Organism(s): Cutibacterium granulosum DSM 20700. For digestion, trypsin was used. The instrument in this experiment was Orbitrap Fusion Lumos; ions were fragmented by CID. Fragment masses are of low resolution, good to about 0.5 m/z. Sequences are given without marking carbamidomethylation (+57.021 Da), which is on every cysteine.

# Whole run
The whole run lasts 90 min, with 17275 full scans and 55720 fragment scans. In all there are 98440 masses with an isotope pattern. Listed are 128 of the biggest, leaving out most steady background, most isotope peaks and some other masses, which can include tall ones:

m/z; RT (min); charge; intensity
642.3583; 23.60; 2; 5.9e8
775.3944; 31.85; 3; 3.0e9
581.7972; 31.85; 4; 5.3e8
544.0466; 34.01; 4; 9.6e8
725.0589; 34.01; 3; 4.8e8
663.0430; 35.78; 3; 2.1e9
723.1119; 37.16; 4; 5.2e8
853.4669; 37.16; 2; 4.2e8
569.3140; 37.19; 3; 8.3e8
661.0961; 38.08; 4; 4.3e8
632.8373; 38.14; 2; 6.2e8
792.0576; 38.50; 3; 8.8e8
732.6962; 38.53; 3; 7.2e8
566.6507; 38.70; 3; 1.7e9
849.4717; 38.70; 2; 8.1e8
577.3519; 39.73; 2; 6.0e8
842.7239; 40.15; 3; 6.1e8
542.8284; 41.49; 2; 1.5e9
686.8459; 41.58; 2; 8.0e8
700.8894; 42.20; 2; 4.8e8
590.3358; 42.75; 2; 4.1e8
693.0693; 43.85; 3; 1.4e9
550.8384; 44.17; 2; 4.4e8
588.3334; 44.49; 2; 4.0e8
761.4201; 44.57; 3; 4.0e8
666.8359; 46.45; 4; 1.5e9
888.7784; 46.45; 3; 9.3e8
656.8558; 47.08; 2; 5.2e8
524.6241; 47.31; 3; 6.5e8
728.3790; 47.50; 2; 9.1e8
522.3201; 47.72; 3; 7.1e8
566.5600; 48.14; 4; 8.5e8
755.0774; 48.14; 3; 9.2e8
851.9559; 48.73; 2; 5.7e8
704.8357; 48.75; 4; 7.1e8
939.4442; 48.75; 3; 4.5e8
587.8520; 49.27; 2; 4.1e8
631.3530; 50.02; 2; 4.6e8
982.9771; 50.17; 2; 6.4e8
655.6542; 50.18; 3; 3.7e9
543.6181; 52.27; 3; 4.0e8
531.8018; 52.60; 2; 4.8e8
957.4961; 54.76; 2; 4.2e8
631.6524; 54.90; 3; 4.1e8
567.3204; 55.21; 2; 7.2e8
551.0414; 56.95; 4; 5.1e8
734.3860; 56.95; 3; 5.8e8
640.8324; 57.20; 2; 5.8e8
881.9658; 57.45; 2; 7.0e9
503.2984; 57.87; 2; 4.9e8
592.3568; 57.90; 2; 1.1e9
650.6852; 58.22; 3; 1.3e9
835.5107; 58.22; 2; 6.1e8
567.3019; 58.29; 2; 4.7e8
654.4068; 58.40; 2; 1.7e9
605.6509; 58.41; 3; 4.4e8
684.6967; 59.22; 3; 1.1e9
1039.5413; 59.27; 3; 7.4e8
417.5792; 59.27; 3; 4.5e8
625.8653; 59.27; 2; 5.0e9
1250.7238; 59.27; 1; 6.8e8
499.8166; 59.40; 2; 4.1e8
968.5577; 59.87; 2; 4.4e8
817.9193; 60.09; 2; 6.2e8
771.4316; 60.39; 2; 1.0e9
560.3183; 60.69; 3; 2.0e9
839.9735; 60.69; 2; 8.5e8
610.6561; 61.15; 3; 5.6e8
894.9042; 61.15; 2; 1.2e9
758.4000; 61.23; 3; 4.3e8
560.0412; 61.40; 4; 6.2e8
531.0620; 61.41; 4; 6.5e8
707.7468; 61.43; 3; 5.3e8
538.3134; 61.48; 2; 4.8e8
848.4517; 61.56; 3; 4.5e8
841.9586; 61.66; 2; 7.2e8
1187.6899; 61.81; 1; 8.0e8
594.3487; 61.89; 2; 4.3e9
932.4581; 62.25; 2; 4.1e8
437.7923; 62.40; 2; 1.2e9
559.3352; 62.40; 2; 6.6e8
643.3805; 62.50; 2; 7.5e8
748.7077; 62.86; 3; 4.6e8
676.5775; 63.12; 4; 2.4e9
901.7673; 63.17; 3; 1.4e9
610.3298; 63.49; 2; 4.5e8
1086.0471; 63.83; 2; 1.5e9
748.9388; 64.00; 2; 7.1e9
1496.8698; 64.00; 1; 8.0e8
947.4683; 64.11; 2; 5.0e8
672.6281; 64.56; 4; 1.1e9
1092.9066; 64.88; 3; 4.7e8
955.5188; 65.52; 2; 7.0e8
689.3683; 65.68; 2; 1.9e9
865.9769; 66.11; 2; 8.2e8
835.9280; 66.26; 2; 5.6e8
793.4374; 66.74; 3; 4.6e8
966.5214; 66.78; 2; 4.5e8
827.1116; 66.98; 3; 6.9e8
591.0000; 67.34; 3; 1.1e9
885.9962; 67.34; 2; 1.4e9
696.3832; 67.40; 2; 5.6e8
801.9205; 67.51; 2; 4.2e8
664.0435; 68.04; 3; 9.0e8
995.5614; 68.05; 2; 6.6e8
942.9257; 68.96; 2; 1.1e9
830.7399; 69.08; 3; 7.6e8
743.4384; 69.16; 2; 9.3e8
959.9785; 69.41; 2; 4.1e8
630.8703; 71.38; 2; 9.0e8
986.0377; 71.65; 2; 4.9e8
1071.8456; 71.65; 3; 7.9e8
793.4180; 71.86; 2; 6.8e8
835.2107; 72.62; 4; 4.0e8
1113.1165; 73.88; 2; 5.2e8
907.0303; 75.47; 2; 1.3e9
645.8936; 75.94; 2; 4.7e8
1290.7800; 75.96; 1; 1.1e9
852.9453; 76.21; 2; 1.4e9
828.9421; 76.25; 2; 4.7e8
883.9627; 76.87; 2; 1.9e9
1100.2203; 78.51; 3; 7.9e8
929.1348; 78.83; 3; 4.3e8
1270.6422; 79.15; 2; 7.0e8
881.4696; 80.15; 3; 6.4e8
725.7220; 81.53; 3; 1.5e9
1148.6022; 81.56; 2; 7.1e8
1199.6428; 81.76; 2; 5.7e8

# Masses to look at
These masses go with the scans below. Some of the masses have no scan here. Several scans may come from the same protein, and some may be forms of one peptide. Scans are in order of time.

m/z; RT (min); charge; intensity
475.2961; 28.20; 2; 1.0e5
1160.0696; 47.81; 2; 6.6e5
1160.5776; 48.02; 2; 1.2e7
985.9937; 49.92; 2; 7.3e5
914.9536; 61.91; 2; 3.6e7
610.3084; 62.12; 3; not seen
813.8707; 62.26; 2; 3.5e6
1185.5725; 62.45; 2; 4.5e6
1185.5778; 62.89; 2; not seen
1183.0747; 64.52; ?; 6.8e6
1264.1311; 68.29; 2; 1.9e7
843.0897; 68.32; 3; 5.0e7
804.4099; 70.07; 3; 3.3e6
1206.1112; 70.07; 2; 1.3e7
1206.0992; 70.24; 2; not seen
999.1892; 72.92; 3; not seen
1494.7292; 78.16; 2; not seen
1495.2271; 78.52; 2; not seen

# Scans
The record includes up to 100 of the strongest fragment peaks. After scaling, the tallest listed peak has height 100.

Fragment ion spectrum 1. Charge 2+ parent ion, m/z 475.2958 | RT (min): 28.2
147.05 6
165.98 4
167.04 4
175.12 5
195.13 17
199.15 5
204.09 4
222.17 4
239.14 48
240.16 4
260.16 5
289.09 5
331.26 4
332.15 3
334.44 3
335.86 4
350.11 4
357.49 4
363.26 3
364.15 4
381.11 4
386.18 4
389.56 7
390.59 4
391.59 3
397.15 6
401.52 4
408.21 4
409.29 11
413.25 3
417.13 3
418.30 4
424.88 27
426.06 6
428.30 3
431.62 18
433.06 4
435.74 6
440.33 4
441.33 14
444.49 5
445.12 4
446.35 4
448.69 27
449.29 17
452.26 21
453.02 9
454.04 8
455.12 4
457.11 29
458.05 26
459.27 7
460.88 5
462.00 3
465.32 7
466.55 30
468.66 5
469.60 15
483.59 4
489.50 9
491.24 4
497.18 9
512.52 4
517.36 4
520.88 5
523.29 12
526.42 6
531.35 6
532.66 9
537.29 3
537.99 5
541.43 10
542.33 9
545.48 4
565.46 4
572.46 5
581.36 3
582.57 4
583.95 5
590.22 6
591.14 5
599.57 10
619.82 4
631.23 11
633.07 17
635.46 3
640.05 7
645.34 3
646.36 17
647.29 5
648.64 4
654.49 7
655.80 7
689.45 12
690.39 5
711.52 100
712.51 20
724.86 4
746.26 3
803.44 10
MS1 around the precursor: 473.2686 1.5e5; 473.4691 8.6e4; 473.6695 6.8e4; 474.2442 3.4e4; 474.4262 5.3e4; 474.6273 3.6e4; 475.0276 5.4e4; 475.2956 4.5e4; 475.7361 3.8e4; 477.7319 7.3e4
Assigned peaks:
mz,ion
147.05,y1 +K
260.16,y2 +I
331.26,y3 +A
541.43,y5 +PI
654.49,y6 +L
711.52,y7 +G
424.88,y8^2 +H
239.14,b2 +TH
409.29,b4 +GL
803.44,b8
466.55,p-H2O^2
712.51,y7 iso1
Hits:
- THGLPIAIK - 0.99
Source protein: biotin carboxylase (H641_06855, U1F989)

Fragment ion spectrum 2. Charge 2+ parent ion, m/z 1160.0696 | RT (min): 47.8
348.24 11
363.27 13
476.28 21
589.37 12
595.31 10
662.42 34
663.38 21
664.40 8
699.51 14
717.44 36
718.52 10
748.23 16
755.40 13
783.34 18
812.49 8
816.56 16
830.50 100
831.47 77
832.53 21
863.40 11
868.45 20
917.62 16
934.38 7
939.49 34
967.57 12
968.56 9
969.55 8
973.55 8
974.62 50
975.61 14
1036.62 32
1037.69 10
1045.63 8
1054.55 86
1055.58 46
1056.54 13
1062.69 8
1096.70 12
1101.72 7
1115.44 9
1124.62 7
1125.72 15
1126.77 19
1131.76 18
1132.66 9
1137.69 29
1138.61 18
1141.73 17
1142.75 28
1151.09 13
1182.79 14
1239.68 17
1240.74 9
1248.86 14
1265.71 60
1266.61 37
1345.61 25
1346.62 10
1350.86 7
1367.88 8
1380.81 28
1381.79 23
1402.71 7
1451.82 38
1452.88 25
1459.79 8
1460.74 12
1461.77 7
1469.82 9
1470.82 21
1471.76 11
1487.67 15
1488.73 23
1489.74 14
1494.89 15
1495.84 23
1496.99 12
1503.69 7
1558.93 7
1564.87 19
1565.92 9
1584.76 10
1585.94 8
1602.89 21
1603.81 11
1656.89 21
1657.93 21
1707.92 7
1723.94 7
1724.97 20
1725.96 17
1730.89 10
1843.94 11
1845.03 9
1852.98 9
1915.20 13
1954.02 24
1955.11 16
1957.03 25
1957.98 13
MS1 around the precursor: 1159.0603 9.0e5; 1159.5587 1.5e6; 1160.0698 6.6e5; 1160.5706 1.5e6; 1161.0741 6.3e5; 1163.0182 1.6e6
Assigned peaks:
mz,ion
363.27,y3 +STR
476.28,y4 +I
589.37,y5 +I
717.44,y6 +Q
816.56,y7 +V
917.62,y8 +T
974.62,y9 +G
1137.69,y10 +Y
1265.71,y11 +Q
1380.81,y12 +D
1451.82,y13 +A
1564.87,y14 +L
1724.97,y15 +C
1852.98,y16 +Q
1954.02,y17 +T
595.31,b5
755.40,b6 +C
868.45,b7 +L
939.49,b8 +A
1054.55,b9 +D
1345.61,b11 +QY
1402.71,b12 +G
1503.69,b13 +T
1602.89,b14 +V
1730.89,b15 +Q
1843.94,b16 +I
1957.03,b17 +I
699.51,y6-H2O
1707.92,y15-NH3
348.24,b3-H2O
1036.62,b9-H2O
1584.76,b14-H2O
1151.09,p-H2O^2
718.52,y6 iso1
975.61,y9 iso1
1037.69,b9-H2O iso1
1055.58,b9 iso1
1138.61,y10 iso1
1266.61,y11 iso1
1346.62,b11 iso1
1381.79,y12 iso1
1452.88,y13 iso1
1565.92,y14 iso1
1585.94,b14-H2O iso1
1603.81,b14 iso1
1725.96,y15 iso1
1845.03,b16 iso1
1955.11,y17 iso1
1957.98,b17 iso1
Hits:
- HVETQCLADQYGTVQIISTR - 0.90
Source protein: biotin carboxylase (H641_06855, U1F989)

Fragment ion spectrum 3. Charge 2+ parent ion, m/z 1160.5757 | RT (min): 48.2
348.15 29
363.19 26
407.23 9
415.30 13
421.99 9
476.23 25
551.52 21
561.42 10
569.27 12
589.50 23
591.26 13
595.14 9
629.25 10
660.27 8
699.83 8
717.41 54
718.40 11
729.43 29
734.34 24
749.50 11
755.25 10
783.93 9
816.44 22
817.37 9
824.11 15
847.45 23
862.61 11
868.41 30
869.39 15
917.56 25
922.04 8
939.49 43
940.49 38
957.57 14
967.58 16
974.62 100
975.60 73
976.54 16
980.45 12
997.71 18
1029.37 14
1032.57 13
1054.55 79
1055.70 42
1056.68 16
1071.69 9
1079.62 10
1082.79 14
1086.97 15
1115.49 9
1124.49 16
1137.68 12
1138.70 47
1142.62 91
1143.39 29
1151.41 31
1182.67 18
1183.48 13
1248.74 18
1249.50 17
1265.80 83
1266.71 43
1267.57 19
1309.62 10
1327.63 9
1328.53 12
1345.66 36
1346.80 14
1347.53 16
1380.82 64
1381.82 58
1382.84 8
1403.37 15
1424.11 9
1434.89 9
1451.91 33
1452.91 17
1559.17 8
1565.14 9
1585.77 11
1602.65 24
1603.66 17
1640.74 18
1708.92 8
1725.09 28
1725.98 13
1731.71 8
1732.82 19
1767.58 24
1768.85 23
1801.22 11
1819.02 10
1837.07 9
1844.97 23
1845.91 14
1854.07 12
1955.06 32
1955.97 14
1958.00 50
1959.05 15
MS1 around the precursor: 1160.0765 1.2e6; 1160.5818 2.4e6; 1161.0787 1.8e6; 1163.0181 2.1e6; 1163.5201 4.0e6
Assigned peaks:
mz,ion
363.19,y3 +STR
476.23,y4 +I
589.50,y5 +I
717.41,y6 +Q
816.44,y7 +V
917.56,y8 +T
974.62,y9 +G
1137.68,y10 +Y
1265.80,y11 +Q
1380.82,y12 +D
1451.91,y13 +A
755.25,b6
868.41,b7 +L
939.49,b8 +A
1054.55,b9 +D
1182.67,b10 +Q
1345.66,b11 +Y
1602.65,b14 +GTV
957.57,y9-NH3
1248.74,y11-NH3
348.15,b3-H2O
1327.63,b11-H2O
1328.53,b11-NH3
1585.77,b14-NH3
1151.41,p-H2O^2
718.40,y6 iso1
817.37,y7 iso1
869.39,b7 iso1
975.60,y9 iso1
1055.70,b9 iso1
1183.48,b10 iso1
1266.71,y11 iso1
1346.80,b11 iso1
1381.82,y12 iso1
1452.91,y13 iso1
1603.66,b14 iso1
Hits:
- HVETQCLADQYGTVQIISTR picked at isotope +1 - 0.70
- HVETQCLADQ(+0.98)YGTVQIISTR - 0.20
Either deamidation, or the instrument picked a heavier isotope.
Source protein: biotin carboxylase (H641_06855, U1F989)

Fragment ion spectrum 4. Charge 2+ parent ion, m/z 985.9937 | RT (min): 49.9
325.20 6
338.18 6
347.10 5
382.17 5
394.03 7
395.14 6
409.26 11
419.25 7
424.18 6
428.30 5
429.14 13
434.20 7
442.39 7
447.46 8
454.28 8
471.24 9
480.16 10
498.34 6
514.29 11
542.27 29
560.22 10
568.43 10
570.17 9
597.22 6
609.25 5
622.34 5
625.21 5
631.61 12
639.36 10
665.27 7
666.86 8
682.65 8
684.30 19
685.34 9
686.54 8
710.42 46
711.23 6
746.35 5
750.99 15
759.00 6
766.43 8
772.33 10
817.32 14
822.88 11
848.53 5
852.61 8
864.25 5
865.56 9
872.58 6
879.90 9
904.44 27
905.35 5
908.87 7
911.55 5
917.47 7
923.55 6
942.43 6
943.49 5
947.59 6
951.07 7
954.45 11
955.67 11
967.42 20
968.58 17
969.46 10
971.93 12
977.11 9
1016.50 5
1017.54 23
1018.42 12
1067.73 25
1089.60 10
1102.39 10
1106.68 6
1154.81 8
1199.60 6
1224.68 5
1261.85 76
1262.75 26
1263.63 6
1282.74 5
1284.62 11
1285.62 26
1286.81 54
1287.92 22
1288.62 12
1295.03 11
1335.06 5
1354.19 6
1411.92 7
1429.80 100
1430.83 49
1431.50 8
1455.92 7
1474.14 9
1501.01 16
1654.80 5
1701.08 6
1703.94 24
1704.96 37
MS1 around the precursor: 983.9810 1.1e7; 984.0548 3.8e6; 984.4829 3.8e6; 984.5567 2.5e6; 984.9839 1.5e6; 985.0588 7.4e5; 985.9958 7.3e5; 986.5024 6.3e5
Assigned peaks:
mz,ion
560.22,y4
817.32,y6 +QE
904.44,y7 +S
1017.54,y8 +L
1261.85,y10 +PF
631.61,y10^2
666.86,y11^2 +A
1429.80,y12 +P
1501.01,y13 +A
750.99,y13^2
879.90,y15^2 +EE
471.24,b4
542.27,b5 +A
639.36,b6 +P
710.42,b7 +A
954.45,b9 +PF
1067.73,b10 +L
1154.81,b11 +S
1282.74,b12 +Q
514.29,a5
977.11,p-H2O^2
711.23,b7 iso1
905.35,y7 iso1
1018.42,y8 iso1
1262.75,y10 iso1
1430.83,y12 iso1
Hits:
- LVEEAPAPFLSQEQQER - 0.99
Source protein: biotin carboxylase (H641_06855, U1F989)

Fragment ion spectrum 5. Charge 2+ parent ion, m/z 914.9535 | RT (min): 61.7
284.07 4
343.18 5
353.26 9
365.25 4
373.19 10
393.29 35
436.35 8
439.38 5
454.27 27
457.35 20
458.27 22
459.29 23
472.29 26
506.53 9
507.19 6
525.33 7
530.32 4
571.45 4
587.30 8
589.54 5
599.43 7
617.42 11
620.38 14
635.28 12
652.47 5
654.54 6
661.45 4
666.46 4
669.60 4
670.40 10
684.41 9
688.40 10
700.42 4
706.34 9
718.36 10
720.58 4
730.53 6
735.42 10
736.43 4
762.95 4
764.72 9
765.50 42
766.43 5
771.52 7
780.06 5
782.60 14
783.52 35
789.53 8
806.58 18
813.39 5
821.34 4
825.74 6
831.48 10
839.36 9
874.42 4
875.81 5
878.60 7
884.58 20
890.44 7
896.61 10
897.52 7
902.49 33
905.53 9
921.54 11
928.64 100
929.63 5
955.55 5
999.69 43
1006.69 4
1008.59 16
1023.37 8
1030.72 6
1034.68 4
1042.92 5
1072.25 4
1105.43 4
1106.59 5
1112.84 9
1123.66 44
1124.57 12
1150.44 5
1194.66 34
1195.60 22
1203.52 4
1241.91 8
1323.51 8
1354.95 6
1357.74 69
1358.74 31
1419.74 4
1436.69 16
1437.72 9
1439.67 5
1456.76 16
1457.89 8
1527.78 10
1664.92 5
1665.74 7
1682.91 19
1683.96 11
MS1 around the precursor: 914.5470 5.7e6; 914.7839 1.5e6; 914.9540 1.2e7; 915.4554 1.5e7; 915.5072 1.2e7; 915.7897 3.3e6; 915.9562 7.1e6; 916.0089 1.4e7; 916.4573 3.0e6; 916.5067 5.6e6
Assigned peaks:
mz,ion
393.29,y3 +FVK
506.53,y4 +L
620.38,y5 +N
735.42,y6 +D
806.58,y7 +A
921.54,y8 +D
1008.59,y9 +S
1123.66,y10 +D
1194.66,y11 +A
1357.74,y12 +Y
1456.76,y13 +V
1527.78,y14 +A
764.72,y14^2
373.19,b4
472.29,b5 +V
635.28,b6 +Y
706.34,b7 +A
1323.51,b13
1436.69,b14 +L
1682.91,b16 +FV
718.36,y6-NH3
789.53,y7-NH3
1106.59,y10-NH3
670.40,y12-H2O^2
1439.67,y13-NH3
454.27,b5-H2O
617.42,b6-H2O
688.40,b7-H2O
890.44,b9-H2O
1419.74,b14-NH3
1664.92,b16-H2O
1665.74,b16-NH3
736.43,y6 iso1
1124.57,y10 iso1
1195.60,y11 iso1
1358.74,y12 iso1
1437.72,b14 iso1
1457.89,y13 iso1
1683.96,b16 iso1
Hits:
- TSIAVYADSDADNLFVK - 0.99
Source protein: biotin carboxylase (H641_06855, U1F989)

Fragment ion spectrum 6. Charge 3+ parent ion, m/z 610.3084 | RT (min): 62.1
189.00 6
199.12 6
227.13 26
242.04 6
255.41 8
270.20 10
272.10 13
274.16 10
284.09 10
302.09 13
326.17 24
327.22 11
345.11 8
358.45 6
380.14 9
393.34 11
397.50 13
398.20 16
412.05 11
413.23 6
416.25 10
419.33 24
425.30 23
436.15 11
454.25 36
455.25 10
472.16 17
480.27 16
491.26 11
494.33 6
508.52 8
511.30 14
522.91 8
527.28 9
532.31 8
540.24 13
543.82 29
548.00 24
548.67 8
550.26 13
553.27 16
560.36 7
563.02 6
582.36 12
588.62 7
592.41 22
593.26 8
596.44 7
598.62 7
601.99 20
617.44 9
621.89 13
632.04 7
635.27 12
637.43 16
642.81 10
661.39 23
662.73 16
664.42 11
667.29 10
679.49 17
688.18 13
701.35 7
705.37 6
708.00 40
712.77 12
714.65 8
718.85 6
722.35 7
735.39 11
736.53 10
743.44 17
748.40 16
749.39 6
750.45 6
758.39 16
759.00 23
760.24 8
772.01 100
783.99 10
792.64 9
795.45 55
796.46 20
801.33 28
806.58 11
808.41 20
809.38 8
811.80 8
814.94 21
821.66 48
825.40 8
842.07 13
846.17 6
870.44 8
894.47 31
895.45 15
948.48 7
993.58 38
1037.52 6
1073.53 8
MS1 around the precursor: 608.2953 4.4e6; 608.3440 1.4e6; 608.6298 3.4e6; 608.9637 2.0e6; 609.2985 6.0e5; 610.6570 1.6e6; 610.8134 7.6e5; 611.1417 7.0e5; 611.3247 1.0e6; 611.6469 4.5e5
The same neutral mass as scan 5, at another charge and at about the same time. Shared peaks include scan 5's b5, b6, y3, y6 and y7.
Assigned peaks:
mz,ion
393.34,y3 +FVK
735.39,y6 +DNL
806.58,y7 +A
679.49,y12^2
189.00,b2 +TS
302.09,b3 +I
472.16,b5 +AV
635.27,b6 +Y
548.00,b11^2
718.85,b14^2 +DNL
792.64,b15^2 +F
842.07,b16^2 +V
284.09,b3-H2O
596.44,b12-H2O^2
274.16,a3
454.25,b5-H2O or b9^2
Hits:
- TSIAVYADSDADNLFVK - 0.90
Source protein: biotin carboxylase (H641_06855, U1F989)

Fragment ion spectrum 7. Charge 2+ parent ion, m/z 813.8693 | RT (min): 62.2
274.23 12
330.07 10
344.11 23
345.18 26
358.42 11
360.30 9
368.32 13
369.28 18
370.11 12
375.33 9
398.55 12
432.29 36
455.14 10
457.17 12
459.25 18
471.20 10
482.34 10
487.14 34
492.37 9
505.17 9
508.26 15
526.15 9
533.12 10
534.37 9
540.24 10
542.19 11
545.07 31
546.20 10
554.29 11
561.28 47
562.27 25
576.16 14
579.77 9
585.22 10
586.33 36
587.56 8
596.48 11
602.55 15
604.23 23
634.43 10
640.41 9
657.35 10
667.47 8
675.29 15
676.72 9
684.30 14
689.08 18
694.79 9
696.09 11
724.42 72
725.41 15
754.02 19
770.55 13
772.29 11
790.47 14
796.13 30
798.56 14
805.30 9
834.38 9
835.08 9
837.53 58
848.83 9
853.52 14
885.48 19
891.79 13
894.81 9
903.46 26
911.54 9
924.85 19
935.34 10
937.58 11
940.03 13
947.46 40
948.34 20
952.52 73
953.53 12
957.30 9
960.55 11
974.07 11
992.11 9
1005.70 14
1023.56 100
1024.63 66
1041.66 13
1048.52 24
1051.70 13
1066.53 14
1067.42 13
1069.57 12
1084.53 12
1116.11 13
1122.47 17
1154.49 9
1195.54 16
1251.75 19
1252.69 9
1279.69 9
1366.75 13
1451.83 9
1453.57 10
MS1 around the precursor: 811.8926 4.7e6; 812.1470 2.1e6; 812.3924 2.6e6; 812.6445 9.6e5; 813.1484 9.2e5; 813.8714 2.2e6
Assigned peaks:
mz,ion
274.23,y2 +VR
345.18,y3 +A
432.29,y4 +S
561.28,y5 +E
724.42,y6 +Y
837.53,y7 +L
952.52,y8 +D
1023.56,y9 +A
1251.75,y11 +EV
1366.75,y12 +D
505.17,b4
604.23,b5 +V
675.29,b6 +A
903.46,b8 +DL
1066.53,b9 +Y
1195.54,b10 +E
487.14,b4-H2O
586.33,b5-H2O
657.35,b6-H2O
772.29,b7-H2O
885.48,b8-H2O
1048.52,b9-H2O
725.41,y6 iso1
953.53,y8 iso1
1024.63,y9 iso1
1252.69,y11 iso1
Hits:
- EMDEVADLYESAVR - 0.99
Source protein: biotin carboxylase (H641_06855, U1F989)

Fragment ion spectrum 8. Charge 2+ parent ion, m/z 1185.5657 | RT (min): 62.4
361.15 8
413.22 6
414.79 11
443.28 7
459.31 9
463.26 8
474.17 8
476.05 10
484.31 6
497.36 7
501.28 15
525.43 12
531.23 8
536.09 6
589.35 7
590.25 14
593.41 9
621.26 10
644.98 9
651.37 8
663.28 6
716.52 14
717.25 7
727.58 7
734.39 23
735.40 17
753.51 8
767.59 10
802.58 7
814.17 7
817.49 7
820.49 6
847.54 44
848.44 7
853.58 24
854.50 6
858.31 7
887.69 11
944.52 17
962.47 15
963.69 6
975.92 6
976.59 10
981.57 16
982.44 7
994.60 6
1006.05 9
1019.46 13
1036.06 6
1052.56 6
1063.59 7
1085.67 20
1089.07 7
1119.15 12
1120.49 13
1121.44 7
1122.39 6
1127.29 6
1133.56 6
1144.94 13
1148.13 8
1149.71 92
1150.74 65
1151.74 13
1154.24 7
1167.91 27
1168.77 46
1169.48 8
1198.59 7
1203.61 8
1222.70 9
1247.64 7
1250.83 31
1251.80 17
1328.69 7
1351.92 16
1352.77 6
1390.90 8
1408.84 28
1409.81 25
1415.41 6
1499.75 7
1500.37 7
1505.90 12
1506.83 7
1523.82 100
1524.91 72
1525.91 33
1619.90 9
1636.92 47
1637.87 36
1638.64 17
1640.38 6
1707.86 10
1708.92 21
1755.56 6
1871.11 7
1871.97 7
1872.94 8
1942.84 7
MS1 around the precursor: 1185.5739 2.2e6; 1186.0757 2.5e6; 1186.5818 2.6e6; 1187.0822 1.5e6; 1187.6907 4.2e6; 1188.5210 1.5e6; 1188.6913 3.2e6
Assigned peaks:
mz,ion
589.35,y5
853.58,y7 +TY
981.57,y8 +Q
1052.56,y9 +A
1149.71,y10 +P
1250.83,y11 +T
1351.92,y12 +T
1408.84,y13 +G
1523.82,y14 +N(+0.98)
1636.92,y15 +L
1707.86,y16 +A
1871.11,y17 +Y
1036.06,y19^2 +EA
663.28,b6
734.39,b7 +A
847.54,b8 +L
962.47,b9 +N(+0.98)
1019.46,b10 +G
459.31,y4-NH3
1505.90,y14-H2O
753.51,y14-H2O^2
1619.90,y15-NH3
716.52,b7-H2O
944.52,b9-H2O
1203.61,b12-H2O
1499.75,b15-H2O
848.44,b8 iso1
982.44,y8 iso1
1150.74,y10 iso1
1251.80,y11 iso1
1352.77,y12 iso1
1409.81,y13 iso1
1524.91,y14 iso1
1637.87,y15 iso1
1871.97,y17 iso1
Hits:
- LADEAYALN(+0.98)GTTPAQTYLDVDK - 0.90
Source protein: biotin carboxylase (H641_06855, U1F989)

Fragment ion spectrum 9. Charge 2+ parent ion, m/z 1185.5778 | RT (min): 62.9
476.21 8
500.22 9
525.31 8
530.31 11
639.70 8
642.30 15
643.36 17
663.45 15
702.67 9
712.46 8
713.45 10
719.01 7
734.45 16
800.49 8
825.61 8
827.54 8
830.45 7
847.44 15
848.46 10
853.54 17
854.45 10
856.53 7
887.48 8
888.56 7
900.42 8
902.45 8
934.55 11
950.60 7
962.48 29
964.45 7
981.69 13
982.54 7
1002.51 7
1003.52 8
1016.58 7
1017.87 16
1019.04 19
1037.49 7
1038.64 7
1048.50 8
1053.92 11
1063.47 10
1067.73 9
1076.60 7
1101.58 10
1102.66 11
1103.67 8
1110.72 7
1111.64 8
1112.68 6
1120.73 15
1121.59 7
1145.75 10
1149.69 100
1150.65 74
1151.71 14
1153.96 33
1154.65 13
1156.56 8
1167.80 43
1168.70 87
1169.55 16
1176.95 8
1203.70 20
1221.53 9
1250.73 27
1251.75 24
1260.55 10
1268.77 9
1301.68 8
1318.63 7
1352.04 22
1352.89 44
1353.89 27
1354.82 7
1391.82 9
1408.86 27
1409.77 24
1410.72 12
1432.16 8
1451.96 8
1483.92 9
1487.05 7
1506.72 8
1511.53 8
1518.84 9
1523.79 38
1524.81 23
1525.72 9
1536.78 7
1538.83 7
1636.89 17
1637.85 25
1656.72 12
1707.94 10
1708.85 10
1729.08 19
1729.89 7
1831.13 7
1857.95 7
The same precursor as scan 8 and at about the same time. Shared peaks include scan 8's y7, y8, y10, y11, y13, y14, y15 and y16.
Assigned peaks:
mz,ion
476.21,y4
853.54,y7 +TYL
981.69,y8 +Q
1149.69,y10 +PA
1250.73,y11 +T
1408.86,y13 +GT
1523.79,y14 +N(+0.98)
1636.89,y15 +L
1707.94,y16 +A
500.22,b5
663.45,b6 +Y
734.45,b7 +A
847.44,b8 +L
962.48,b9 +N(+0.98)
1221.53,b12 +GTT
1318.63,b13 +P
1506.72,y14-NH3
830.45,b8-NH3
1002.51,b10-NH3
1102.66,b11-H2O
1203.70,b12-H2O
1301.68,b13-NH3
934.55,a9
848.46,b8 iso1
854.45,y7 iso1
982.54,y8 iso1
1150.65,y10 iso1
1251.75,y11 iso1
1409.77,y13 iso1
1524.81,y14 iso1
1708.85,y16 iso1
Hits:
- LADEAYALN(+0.98)GTTPAQTYLDVDK - 0.98
Source protein: biotin carboxylase (H641_06855, U1F989)

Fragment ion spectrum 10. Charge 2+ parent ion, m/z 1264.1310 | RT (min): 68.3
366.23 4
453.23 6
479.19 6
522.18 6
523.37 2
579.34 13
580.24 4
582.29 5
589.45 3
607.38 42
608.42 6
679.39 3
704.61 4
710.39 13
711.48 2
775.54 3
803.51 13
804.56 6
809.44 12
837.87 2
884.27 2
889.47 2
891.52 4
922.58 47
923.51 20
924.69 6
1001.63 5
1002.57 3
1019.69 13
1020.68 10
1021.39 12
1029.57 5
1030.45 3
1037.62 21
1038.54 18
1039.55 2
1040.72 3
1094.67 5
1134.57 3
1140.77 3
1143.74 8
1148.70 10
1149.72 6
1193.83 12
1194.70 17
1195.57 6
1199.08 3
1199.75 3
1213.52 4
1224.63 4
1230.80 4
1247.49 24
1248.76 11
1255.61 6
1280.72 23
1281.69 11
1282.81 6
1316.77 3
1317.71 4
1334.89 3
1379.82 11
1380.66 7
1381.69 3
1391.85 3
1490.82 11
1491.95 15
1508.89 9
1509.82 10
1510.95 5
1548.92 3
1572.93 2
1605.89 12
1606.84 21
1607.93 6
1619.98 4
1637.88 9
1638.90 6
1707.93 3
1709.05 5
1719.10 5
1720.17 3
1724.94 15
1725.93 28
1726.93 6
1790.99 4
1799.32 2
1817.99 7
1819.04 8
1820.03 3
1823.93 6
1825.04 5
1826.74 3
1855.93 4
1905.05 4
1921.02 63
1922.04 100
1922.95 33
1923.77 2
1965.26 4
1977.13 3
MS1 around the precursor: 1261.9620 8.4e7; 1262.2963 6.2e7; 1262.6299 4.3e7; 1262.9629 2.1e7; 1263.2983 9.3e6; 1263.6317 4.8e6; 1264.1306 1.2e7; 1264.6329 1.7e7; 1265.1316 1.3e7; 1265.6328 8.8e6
Assigned peaks:
mz,ion
582.29,y4
710.39,y5 +Q
809.44,y6 +V
922.58,y7 +L
1037.62,y8 +D
1193.83,y10 +GV
1280.72,y11 +S
1379.82,y12 +V
1508.89,y13 +E
1637.88,y14 +E
1724.94,y15 +S
1823.93,y16 +V
1921.02,y17 +P
1143.74,y20^2 +VEH
607.38,b5
803.51,b7 +PV
1019.69,b9 +SE
1148.70,b10 +E
1391.85,b13 +VSG
1490.82,b14 +V
1605.89,b15 +D
1817.99,b17 +LV
1707.93,y15-NH3
589.45,b5-H2O
1001.63,b9-H2O
1316.77,b12-H2O
1317.71,b12-NH3
579.34,a5
775.54,a7
608.42,b5 iso1
711.48,y5 iso1
804.56,b7 iso1
923.51,y7 iso1
1020.68,b9 iso1
1149.72,b10 iso1
1281.69,y11 iso1
1380.66,y12 iso1
1509.82,y13 iso1
1638.90,y14 iso1
1819.04,b17 iso1
1825.04,y16 iso1
Hits:
- LQVEHPVSEEVSGVDLVQEMFR - 0.99
Source protein: biotin carboxylase (H641_06855, U1F989)

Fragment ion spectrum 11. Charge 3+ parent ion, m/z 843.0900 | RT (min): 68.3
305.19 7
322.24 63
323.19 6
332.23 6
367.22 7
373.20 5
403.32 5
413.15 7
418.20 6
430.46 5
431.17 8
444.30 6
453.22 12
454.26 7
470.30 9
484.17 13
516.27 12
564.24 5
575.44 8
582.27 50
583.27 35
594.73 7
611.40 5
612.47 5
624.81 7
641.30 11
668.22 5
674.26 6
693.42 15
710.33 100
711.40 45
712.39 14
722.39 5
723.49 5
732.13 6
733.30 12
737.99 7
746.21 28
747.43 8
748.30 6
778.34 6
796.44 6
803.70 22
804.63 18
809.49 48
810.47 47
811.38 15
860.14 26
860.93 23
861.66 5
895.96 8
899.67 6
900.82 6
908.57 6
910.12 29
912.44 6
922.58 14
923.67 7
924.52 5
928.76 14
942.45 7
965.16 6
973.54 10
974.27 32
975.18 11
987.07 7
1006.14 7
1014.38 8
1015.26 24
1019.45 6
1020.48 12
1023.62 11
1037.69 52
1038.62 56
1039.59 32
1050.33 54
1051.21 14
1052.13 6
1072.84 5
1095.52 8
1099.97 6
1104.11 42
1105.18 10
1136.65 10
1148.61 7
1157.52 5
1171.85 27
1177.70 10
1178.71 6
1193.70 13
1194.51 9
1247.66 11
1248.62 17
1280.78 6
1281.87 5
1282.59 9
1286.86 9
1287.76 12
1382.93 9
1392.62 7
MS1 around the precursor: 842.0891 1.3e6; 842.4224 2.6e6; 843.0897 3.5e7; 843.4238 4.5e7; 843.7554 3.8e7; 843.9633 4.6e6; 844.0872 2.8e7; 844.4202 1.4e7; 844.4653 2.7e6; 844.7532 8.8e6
Same neutral mass as scan 10, at another charge and at about the same time. Recurring here: scan 10's b10, y4, y5, y6, y7, y8, y10 and y11.
Assigned peaks:
mz,ion
322.24,y2 +FR
453.22,y3 +M
582.27,y4 +E
710.33,y5 +Q
809.49,y6 +V
922.58,y7 +L
1037.69,y8 +D
1136.65,y9 +V
1193.70,y10 +G
1280.78,y11 +S
641.30,y11^2
912.44,y16^2
470.30,b4
1148.61,b10
1247.66,b11 +V
860.14,b16^2
973.54,b18^2 +VQ
305.19,y2-NH3
564.24,y4-H2O
693.42,y5-NH3
746.21,b14^2 or y13-H2O^2
803.70,b15^2 or b7
1020.48,y8-NH3 or y18-H2O^2
711.40,y5 iso1
923.67,y7 iso1
1194.51,y10 iso1
1281.87,y11 iso1
Hits:
- LQVEHPVSEEVSGVDLVQEMFR - 0.99
Source protein: biotin carboxylase (H641_06855, U1F989)

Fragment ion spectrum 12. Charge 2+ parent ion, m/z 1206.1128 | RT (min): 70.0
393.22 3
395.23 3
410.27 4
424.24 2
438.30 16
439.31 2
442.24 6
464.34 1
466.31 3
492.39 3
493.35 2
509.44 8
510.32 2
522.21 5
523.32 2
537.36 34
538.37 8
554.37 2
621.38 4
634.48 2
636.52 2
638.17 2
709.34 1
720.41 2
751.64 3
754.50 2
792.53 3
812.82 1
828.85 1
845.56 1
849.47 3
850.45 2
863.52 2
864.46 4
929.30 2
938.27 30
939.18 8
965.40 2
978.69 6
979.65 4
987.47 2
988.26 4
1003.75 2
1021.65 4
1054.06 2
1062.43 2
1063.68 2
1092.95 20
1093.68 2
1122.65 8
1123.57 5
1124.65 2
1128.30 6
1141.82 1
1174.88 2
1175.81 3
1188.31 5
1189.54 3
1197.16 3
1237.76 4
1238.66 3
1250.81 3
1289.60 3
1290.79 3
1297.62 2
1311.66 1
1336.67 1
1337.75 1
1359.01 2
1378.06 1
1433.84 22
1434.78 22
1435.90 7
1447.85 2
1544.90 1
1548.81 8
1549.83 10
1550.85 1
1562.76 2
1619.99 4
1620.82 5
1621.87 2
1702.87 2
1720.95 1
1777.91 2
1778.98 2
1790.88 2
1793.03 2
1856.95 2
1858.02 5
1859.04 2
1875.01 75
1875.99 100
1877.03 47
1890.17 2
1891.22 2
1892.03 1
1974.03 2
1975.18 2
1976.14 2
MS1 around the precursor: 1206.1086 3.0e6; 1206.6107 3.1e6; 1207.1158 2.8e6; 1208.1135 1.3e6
Assigned peaks:
mz,ion
393.22,y3 +FAR
522.21,y4 +E
621.38,y5 +V
720.41,y6 +V
849.47,y7 +E
1122.65,y10 +SAD
1237.76,y11 +D
1433.84,y13 +PV
1548.81,y14 +D
1619.99,y15 +A
1875.01,y18 +PGT
938.27,y18^2
1974.03,y19 +V
1092.95,y21^2 +PL
1128.30,y22^2 +A
438.30,b5
537.36,b6 +V
634.48,b7 +P
792.53,b9 +GT
863.52,b10 +A
978.69,b11 +D
1174.88,b13 +PV
1289.60,b14 +D
1447.85,b16 +SA
1562.76,b17 +D
1790.88,b19 +EV
1856.95,y18-H2O
1858.02,y18-NH3
410.27,a5
509.44,a6
1197.16,p-H2O^2
439.31,b5 iso1
523.32,y4 iso1
538.37,b6 iso1
850.45,y7 iso1
979.65,b11 iso1
1123.57,y10 iso1
1238.66,y11 iso1
1434.78,y13 iso1
1620.82,y15 iso1
1859.04,y18-NH3 iso1
1875.99,y18 iso1
1975.18,y19 iso1
Hits:
- VGAPLVPGTADPVDSADEVVEFAR - 0.99
Source protein: biotin carboxylase (H641_06855, U1F989)

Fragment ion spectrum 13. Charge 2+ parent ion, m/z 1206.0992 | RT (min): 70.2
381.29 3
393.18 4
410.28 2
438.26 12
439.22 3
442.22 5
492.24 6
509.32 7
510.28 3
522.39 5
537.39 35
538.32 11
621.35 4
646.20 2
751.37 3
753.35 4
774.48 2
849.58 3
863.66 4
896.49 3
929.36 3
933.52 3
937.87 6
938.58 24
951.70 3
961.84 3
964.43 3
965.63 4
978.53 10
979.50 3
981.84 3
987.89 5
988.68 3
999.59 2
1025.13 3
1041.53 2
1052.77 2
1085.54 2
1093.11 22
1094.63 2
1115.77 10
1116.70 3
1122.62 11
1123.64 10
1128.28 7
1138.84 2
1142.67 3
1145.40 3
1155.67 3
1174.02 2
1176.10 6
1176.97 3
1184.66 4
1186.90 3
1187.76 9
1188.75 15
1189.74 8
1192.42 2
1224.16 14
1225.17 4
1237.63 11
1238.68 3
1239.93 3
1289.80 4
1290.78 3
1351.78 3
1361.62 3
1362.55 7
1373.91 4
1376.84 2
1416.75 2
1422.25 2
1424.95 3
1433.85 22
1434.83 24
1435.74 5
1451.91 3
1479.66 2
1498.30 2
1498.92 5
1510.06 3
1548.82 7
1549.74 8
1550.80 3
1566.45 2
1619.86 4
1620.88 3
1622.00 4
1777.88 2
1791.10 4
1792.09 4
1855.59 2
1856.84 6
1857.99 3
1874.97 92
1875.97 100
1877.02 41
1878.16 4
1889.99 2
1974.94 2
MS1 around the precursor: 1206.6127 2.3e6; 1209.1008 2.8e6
The same precursor as scan 12 and at about the same time. Shared peaks include that scan's y7, y10, y11, y13, y14, y15, y18 and y22^2.
Assigned peaks:
mz,ion
393.18,y3 +FAR
522.39,y4 +E
621.35,y5 +V
849.58,y7 +EV
964.43,y8 +D
1122.62,y10 +SA
1237.63,y11 +D
1433.85,y13 +PV
1548.82,y14 +D
1619.86,y15 +A
1777.88,y17 +GT
1874.97,y18 +P
1128.28,y22^2
438.26,b5
537.39,b6 +V
863.66,b10
978.53,b11 +D
1289.80,b14 +PVD
1376.84,b15 +S
1889.99,b20
1416.75,y13-NH3
1856.84,y18-H2O
774.48,b9-H2O
410.28,a5
509.32,a6
439.22,b5 iso1
538.32,b6 iso1
979.50,b11 iso1
1123.64,y10 iso1
1238.68,y11 iso1
1290.78,b14 iso1
1434.83,y13 iso1
1549.74,y14 iso1
1620.88,y15 iso1
1875.97,y18 iso1
Hits:
- VGAPLVPGTADPVDSADEVVEFAR - 0.90
Source protein: biotin carboxylase (H641_06855, U1F989)

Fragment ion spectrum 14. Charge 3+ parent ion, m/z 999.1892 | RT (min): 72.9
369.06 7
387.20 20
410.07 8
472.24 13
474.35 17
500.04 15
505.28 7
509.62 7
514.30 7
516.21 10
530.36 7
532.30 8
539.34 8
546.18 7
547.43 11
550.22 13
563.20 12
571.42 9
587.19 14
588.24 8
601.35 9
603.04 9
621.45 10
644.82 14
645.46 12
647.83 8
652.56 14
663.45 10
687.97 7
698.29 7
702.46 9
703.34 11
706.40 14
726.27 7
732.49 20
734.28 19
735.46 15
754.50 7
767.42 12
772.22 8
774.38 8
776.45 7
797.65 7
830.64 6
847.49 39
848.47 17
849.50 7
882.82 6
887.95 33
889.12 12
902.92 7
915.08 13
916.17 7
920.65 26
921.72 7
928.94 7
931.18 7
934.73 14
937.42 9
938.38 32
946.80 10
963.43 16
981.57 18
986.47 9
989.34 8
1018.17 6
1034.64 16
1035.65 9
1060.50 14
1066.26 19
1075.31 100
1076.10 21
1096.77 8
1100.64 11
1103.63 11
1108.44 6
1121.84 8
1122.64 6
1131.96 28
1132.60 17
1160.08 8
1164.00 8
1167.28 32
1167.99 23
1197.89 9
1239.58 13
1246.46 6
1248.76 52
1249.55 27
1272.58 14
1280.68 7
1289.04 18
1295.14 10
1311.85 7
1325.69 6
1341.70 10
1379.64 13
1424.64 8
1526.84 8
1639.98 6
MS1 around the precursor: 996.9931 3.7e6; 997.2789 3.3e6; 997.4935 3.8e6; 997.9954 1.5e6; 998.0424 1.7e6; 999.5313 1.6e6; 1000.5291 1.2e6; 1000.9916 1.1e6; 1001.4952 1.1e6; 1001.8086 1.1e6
Against scan 9, this peptide measures about 625.40 Da heavier. Shared peaks include that scan's b6, b7 and b8.
Assigned peaks:
mz,ion
986.47,y9
887.95,y16^2
938.38,y17^2 +T
989.34,y18^2 +T
1075.31,y20^2 +N(+0.98)G
1131.96,y21^2 +L
1167.28,y22^2 +A
1248.76,y23^2 +Y
663.45,b6
734.28,b7 +A
847.49,b8 +L
514.30,y5-NH3
754.50,y7-H2O
1066.26,y20-H2O^2
1280.68,b24-H2O^2
472.24,a5
706.40,a7
1103.63,b21-H2O^2 or b11-NH3
848.47,b8 iso1
Hits:
- LADEAYALN(+0.98)GTTPAQTYLDVDKILTVAK - 0.65
Source protein: biotin carboxylase (H641_06855, U1F989), if the peptide is right

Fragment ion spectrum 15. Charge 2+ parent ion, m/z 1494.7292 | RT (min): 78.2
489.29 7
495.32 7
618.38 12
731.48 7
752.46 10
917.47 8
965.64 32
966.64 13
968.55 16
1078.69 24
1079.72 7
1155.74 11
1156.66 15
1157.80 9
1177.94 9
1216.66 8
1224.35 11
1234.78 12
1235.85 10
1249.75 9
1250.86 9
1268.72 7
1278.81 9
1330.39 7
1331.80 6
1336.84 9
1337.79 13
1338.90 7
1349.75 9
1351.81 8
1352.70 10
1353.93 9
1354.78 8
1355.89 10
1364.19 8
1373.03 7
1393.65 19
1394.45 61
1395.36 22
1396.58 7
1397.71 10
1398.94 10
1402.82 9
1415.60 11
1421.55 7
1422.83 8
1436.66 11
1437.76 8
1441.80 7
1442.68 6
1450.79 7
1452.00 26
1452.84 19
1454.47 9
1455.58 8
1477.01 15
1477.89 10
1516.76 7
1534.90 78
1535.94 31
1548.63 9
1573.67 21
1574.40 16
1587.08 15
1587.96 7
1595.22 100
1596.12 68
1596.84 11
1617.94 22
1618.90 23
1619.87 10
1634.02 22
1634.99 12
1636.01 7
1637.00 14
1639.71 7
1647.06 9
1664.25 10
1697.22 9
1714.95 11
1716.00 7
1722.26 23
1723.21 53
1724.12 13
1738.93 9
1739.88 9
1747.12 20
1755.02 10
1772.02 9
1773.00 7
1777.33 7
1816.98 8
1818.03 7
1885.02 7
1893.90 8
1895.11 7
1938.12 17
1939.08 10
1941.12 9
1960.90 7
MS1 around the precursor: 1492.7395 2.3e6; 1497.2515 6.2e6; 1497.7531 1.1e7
Assigned peaks:
mz,ion
489.29,y4
618.38,y5 +E
731.48,y6 +L
965.64,y8 +SF
1078.69,y9 +I
1234.78,y11 +GV
1349.75,y12 +D
1477.89,y13 +Q
1534.90,y14 +G
1634.02,y15 +V
1747.12,y16 +L
1639.71,b16
1755.02,b17 +D
1331.80,y12-H2O
1516.76,y14-H2O
1337.79,b13-H2O
1436.66,b14-H2O
1893.90,b19-NH3
1079.72,y9 iso1
1235.85,y11 iso1
1338.90,b13-H2O iso1
1437.76,b14-H2O iso1
1535.94,y14 iso1
1634.99,y15 iso1
Hits:
- EAGYVGAGTCEFLVGQDGVISFLEVNTR - 0.99
Source protein: biotin carboxylase (H641_06855, U1F989)

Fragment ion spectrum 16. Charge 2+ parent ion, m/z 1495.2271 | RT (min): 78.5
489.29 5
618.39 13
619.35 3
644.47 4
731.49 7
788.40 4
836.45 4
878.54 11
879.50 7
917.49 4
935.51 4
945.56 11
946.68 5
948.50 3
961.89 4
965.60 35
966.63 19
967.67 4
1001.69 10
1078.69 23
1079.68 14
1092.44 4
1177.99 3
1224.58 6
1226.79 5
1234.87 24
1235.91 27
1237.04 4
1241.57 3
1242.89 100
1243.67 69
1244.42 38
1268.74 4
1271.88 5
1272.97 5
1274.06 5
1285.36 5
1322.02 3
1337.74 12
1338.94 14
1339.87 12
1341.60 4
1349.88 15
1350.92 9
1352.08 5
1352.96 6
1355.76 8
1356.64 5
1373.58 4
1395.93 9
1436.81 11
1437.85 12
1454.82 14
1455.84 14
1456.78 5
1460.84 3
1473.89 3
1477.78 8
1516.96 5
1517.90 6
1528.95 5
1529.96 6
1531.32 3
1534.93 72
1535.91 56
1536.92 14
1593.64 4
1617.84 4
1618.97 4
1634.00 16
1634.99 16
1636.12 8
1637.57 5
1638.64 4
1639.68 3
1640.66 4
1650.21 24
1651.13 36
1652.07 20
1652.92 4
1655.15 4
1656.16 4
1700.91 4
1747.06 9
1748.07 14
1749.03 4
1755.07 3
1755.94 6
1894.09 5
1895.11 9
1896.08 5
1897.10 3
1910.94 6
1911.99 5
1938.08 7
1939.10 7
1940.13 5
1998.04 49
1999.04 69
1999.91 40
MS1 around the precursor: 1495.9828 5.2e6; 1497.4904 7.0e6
Assigned peaks:
mz,ion
489.29,y4
618.39,y5 +E
731.49,y6 +L
878.54,y7 +F
965.60,y8 +S
1078.69,y9 +I
1234.87,y11 +GV
1349.88,y12 +D
1477.78,y13 +Q
1534.93,y14 +G
1634.00,y15 +V
1747.06,y16 +L
1355.76,b13
1454.82,b14 +V
1910.94,b19
1460.84,y13-NH3
1516.96,y14-H2O
1517.90,y14-NH3
788.40,b9-H2O
948.50,b10-H2O
1224.58,b12-H2O
1337.74,b13-H2O
1436.81,b14-H2O
619.35,y5 iso1
879.50,y7 iso1
1079.68,y9 iso1
1350.92,y12 iso1
1356.64,b13 iso1
1455.84,b14 iso1
1535.91,y14 iso1
1634.99,y15 iso1
1911.99,b19 iso1
Hits:
- EAGYVGAGTCEFLVGQDGVISFLEVNTR picked at isotope +1 - 0.50
- EAGYVGAGTCEFLVGQ(+0.98)DGVISFLEVNTR - 0.50
Either deamidation, or the instrument picked a heavier isotope.
Source protein: biotin carboxylase (H641_06855, U1F989)

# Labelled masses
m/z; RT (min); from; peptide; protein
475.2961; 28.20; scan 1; THGLPIAIK; biotin carboxylase (U1F989)
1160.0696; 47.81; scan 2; HVETQCLADQYGTVQIISTR; biotin carboxylase (U1F989)
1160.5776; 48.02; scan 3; HVETQCLADQYGTVQIISTR picked at isotope +1 (uncertain); biotin carboxylase (U1F989)
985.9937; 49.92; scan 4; LVEEAPAPFLSQEQQER; biotin carboxylase (U1F989)
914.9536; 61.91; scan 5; TSIAVYADSDADNLFVK; biotin carboxylase (U1F989)
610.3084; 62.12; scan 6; TSIAVYADSDADNLFVK; biotin carboxylase (U1F989)
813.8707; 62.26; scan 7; EMDEVADLYESAVR; biotin carboxylase (U1F989)
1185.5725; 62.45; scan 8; LADEAYALN(+0.98)GTTPAQTYLDVDK; biotin carboxylase (U1F989)
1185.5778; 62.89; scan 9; LADEAYALN(+0.98)GTTPAQTYLDVDK; biotin carboxylase (U1F989)
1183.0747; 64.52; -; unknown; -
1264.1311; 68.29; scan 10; LQVEHPVSEEVSGVDLVQEMFR; biotin carboxylase (U1F989)
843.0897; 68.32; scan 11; LQVEHPVSEEVSGVDLVQEMFR; biotin carboxylase (U1F989)
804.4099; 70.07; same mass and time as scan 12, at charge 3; VGAPLVPGTADPVDSADEVVEFAR; biotin carboxylase (U1F989)
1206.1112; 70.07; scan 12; VGAPLVPGTADPVDSADEVVEFAR; biotin carboxylase (U1F989)
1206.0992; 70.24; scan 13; VGAPLVPGTADPVDSADEVVEFAR; biotin carboxylase (U1F989)
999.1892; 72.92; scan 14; LADEAYALN(+0.98)GTTPAQTYLDVDKILTVAK (uncertain); biotin carboxylase (U1F989), if the peptide is right
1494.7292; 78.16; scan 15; EAGYVGAGTCEFLVGQDGVISFLEVNTR; biotin carboxylase (U1F989)
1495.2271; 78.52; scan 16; EAGYVGAGTCEFLVGQDGVISFLEVNTR picked at isotope +1 (uncertain); biotin carboxylase (U1F989)

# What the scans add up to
- Scans 1, 2, 3, 4, 5, 6, 7, 8, 9, 10, 11, 12, 13, 15 and 16: 9 peptides of biotin carboxylase (H641_06855, U1F989). These scans cover residues 30-68, 129-161, 176-189, 211-230, 241-257 and 268-317 of its 591 residues. Scan 14 may belong here too.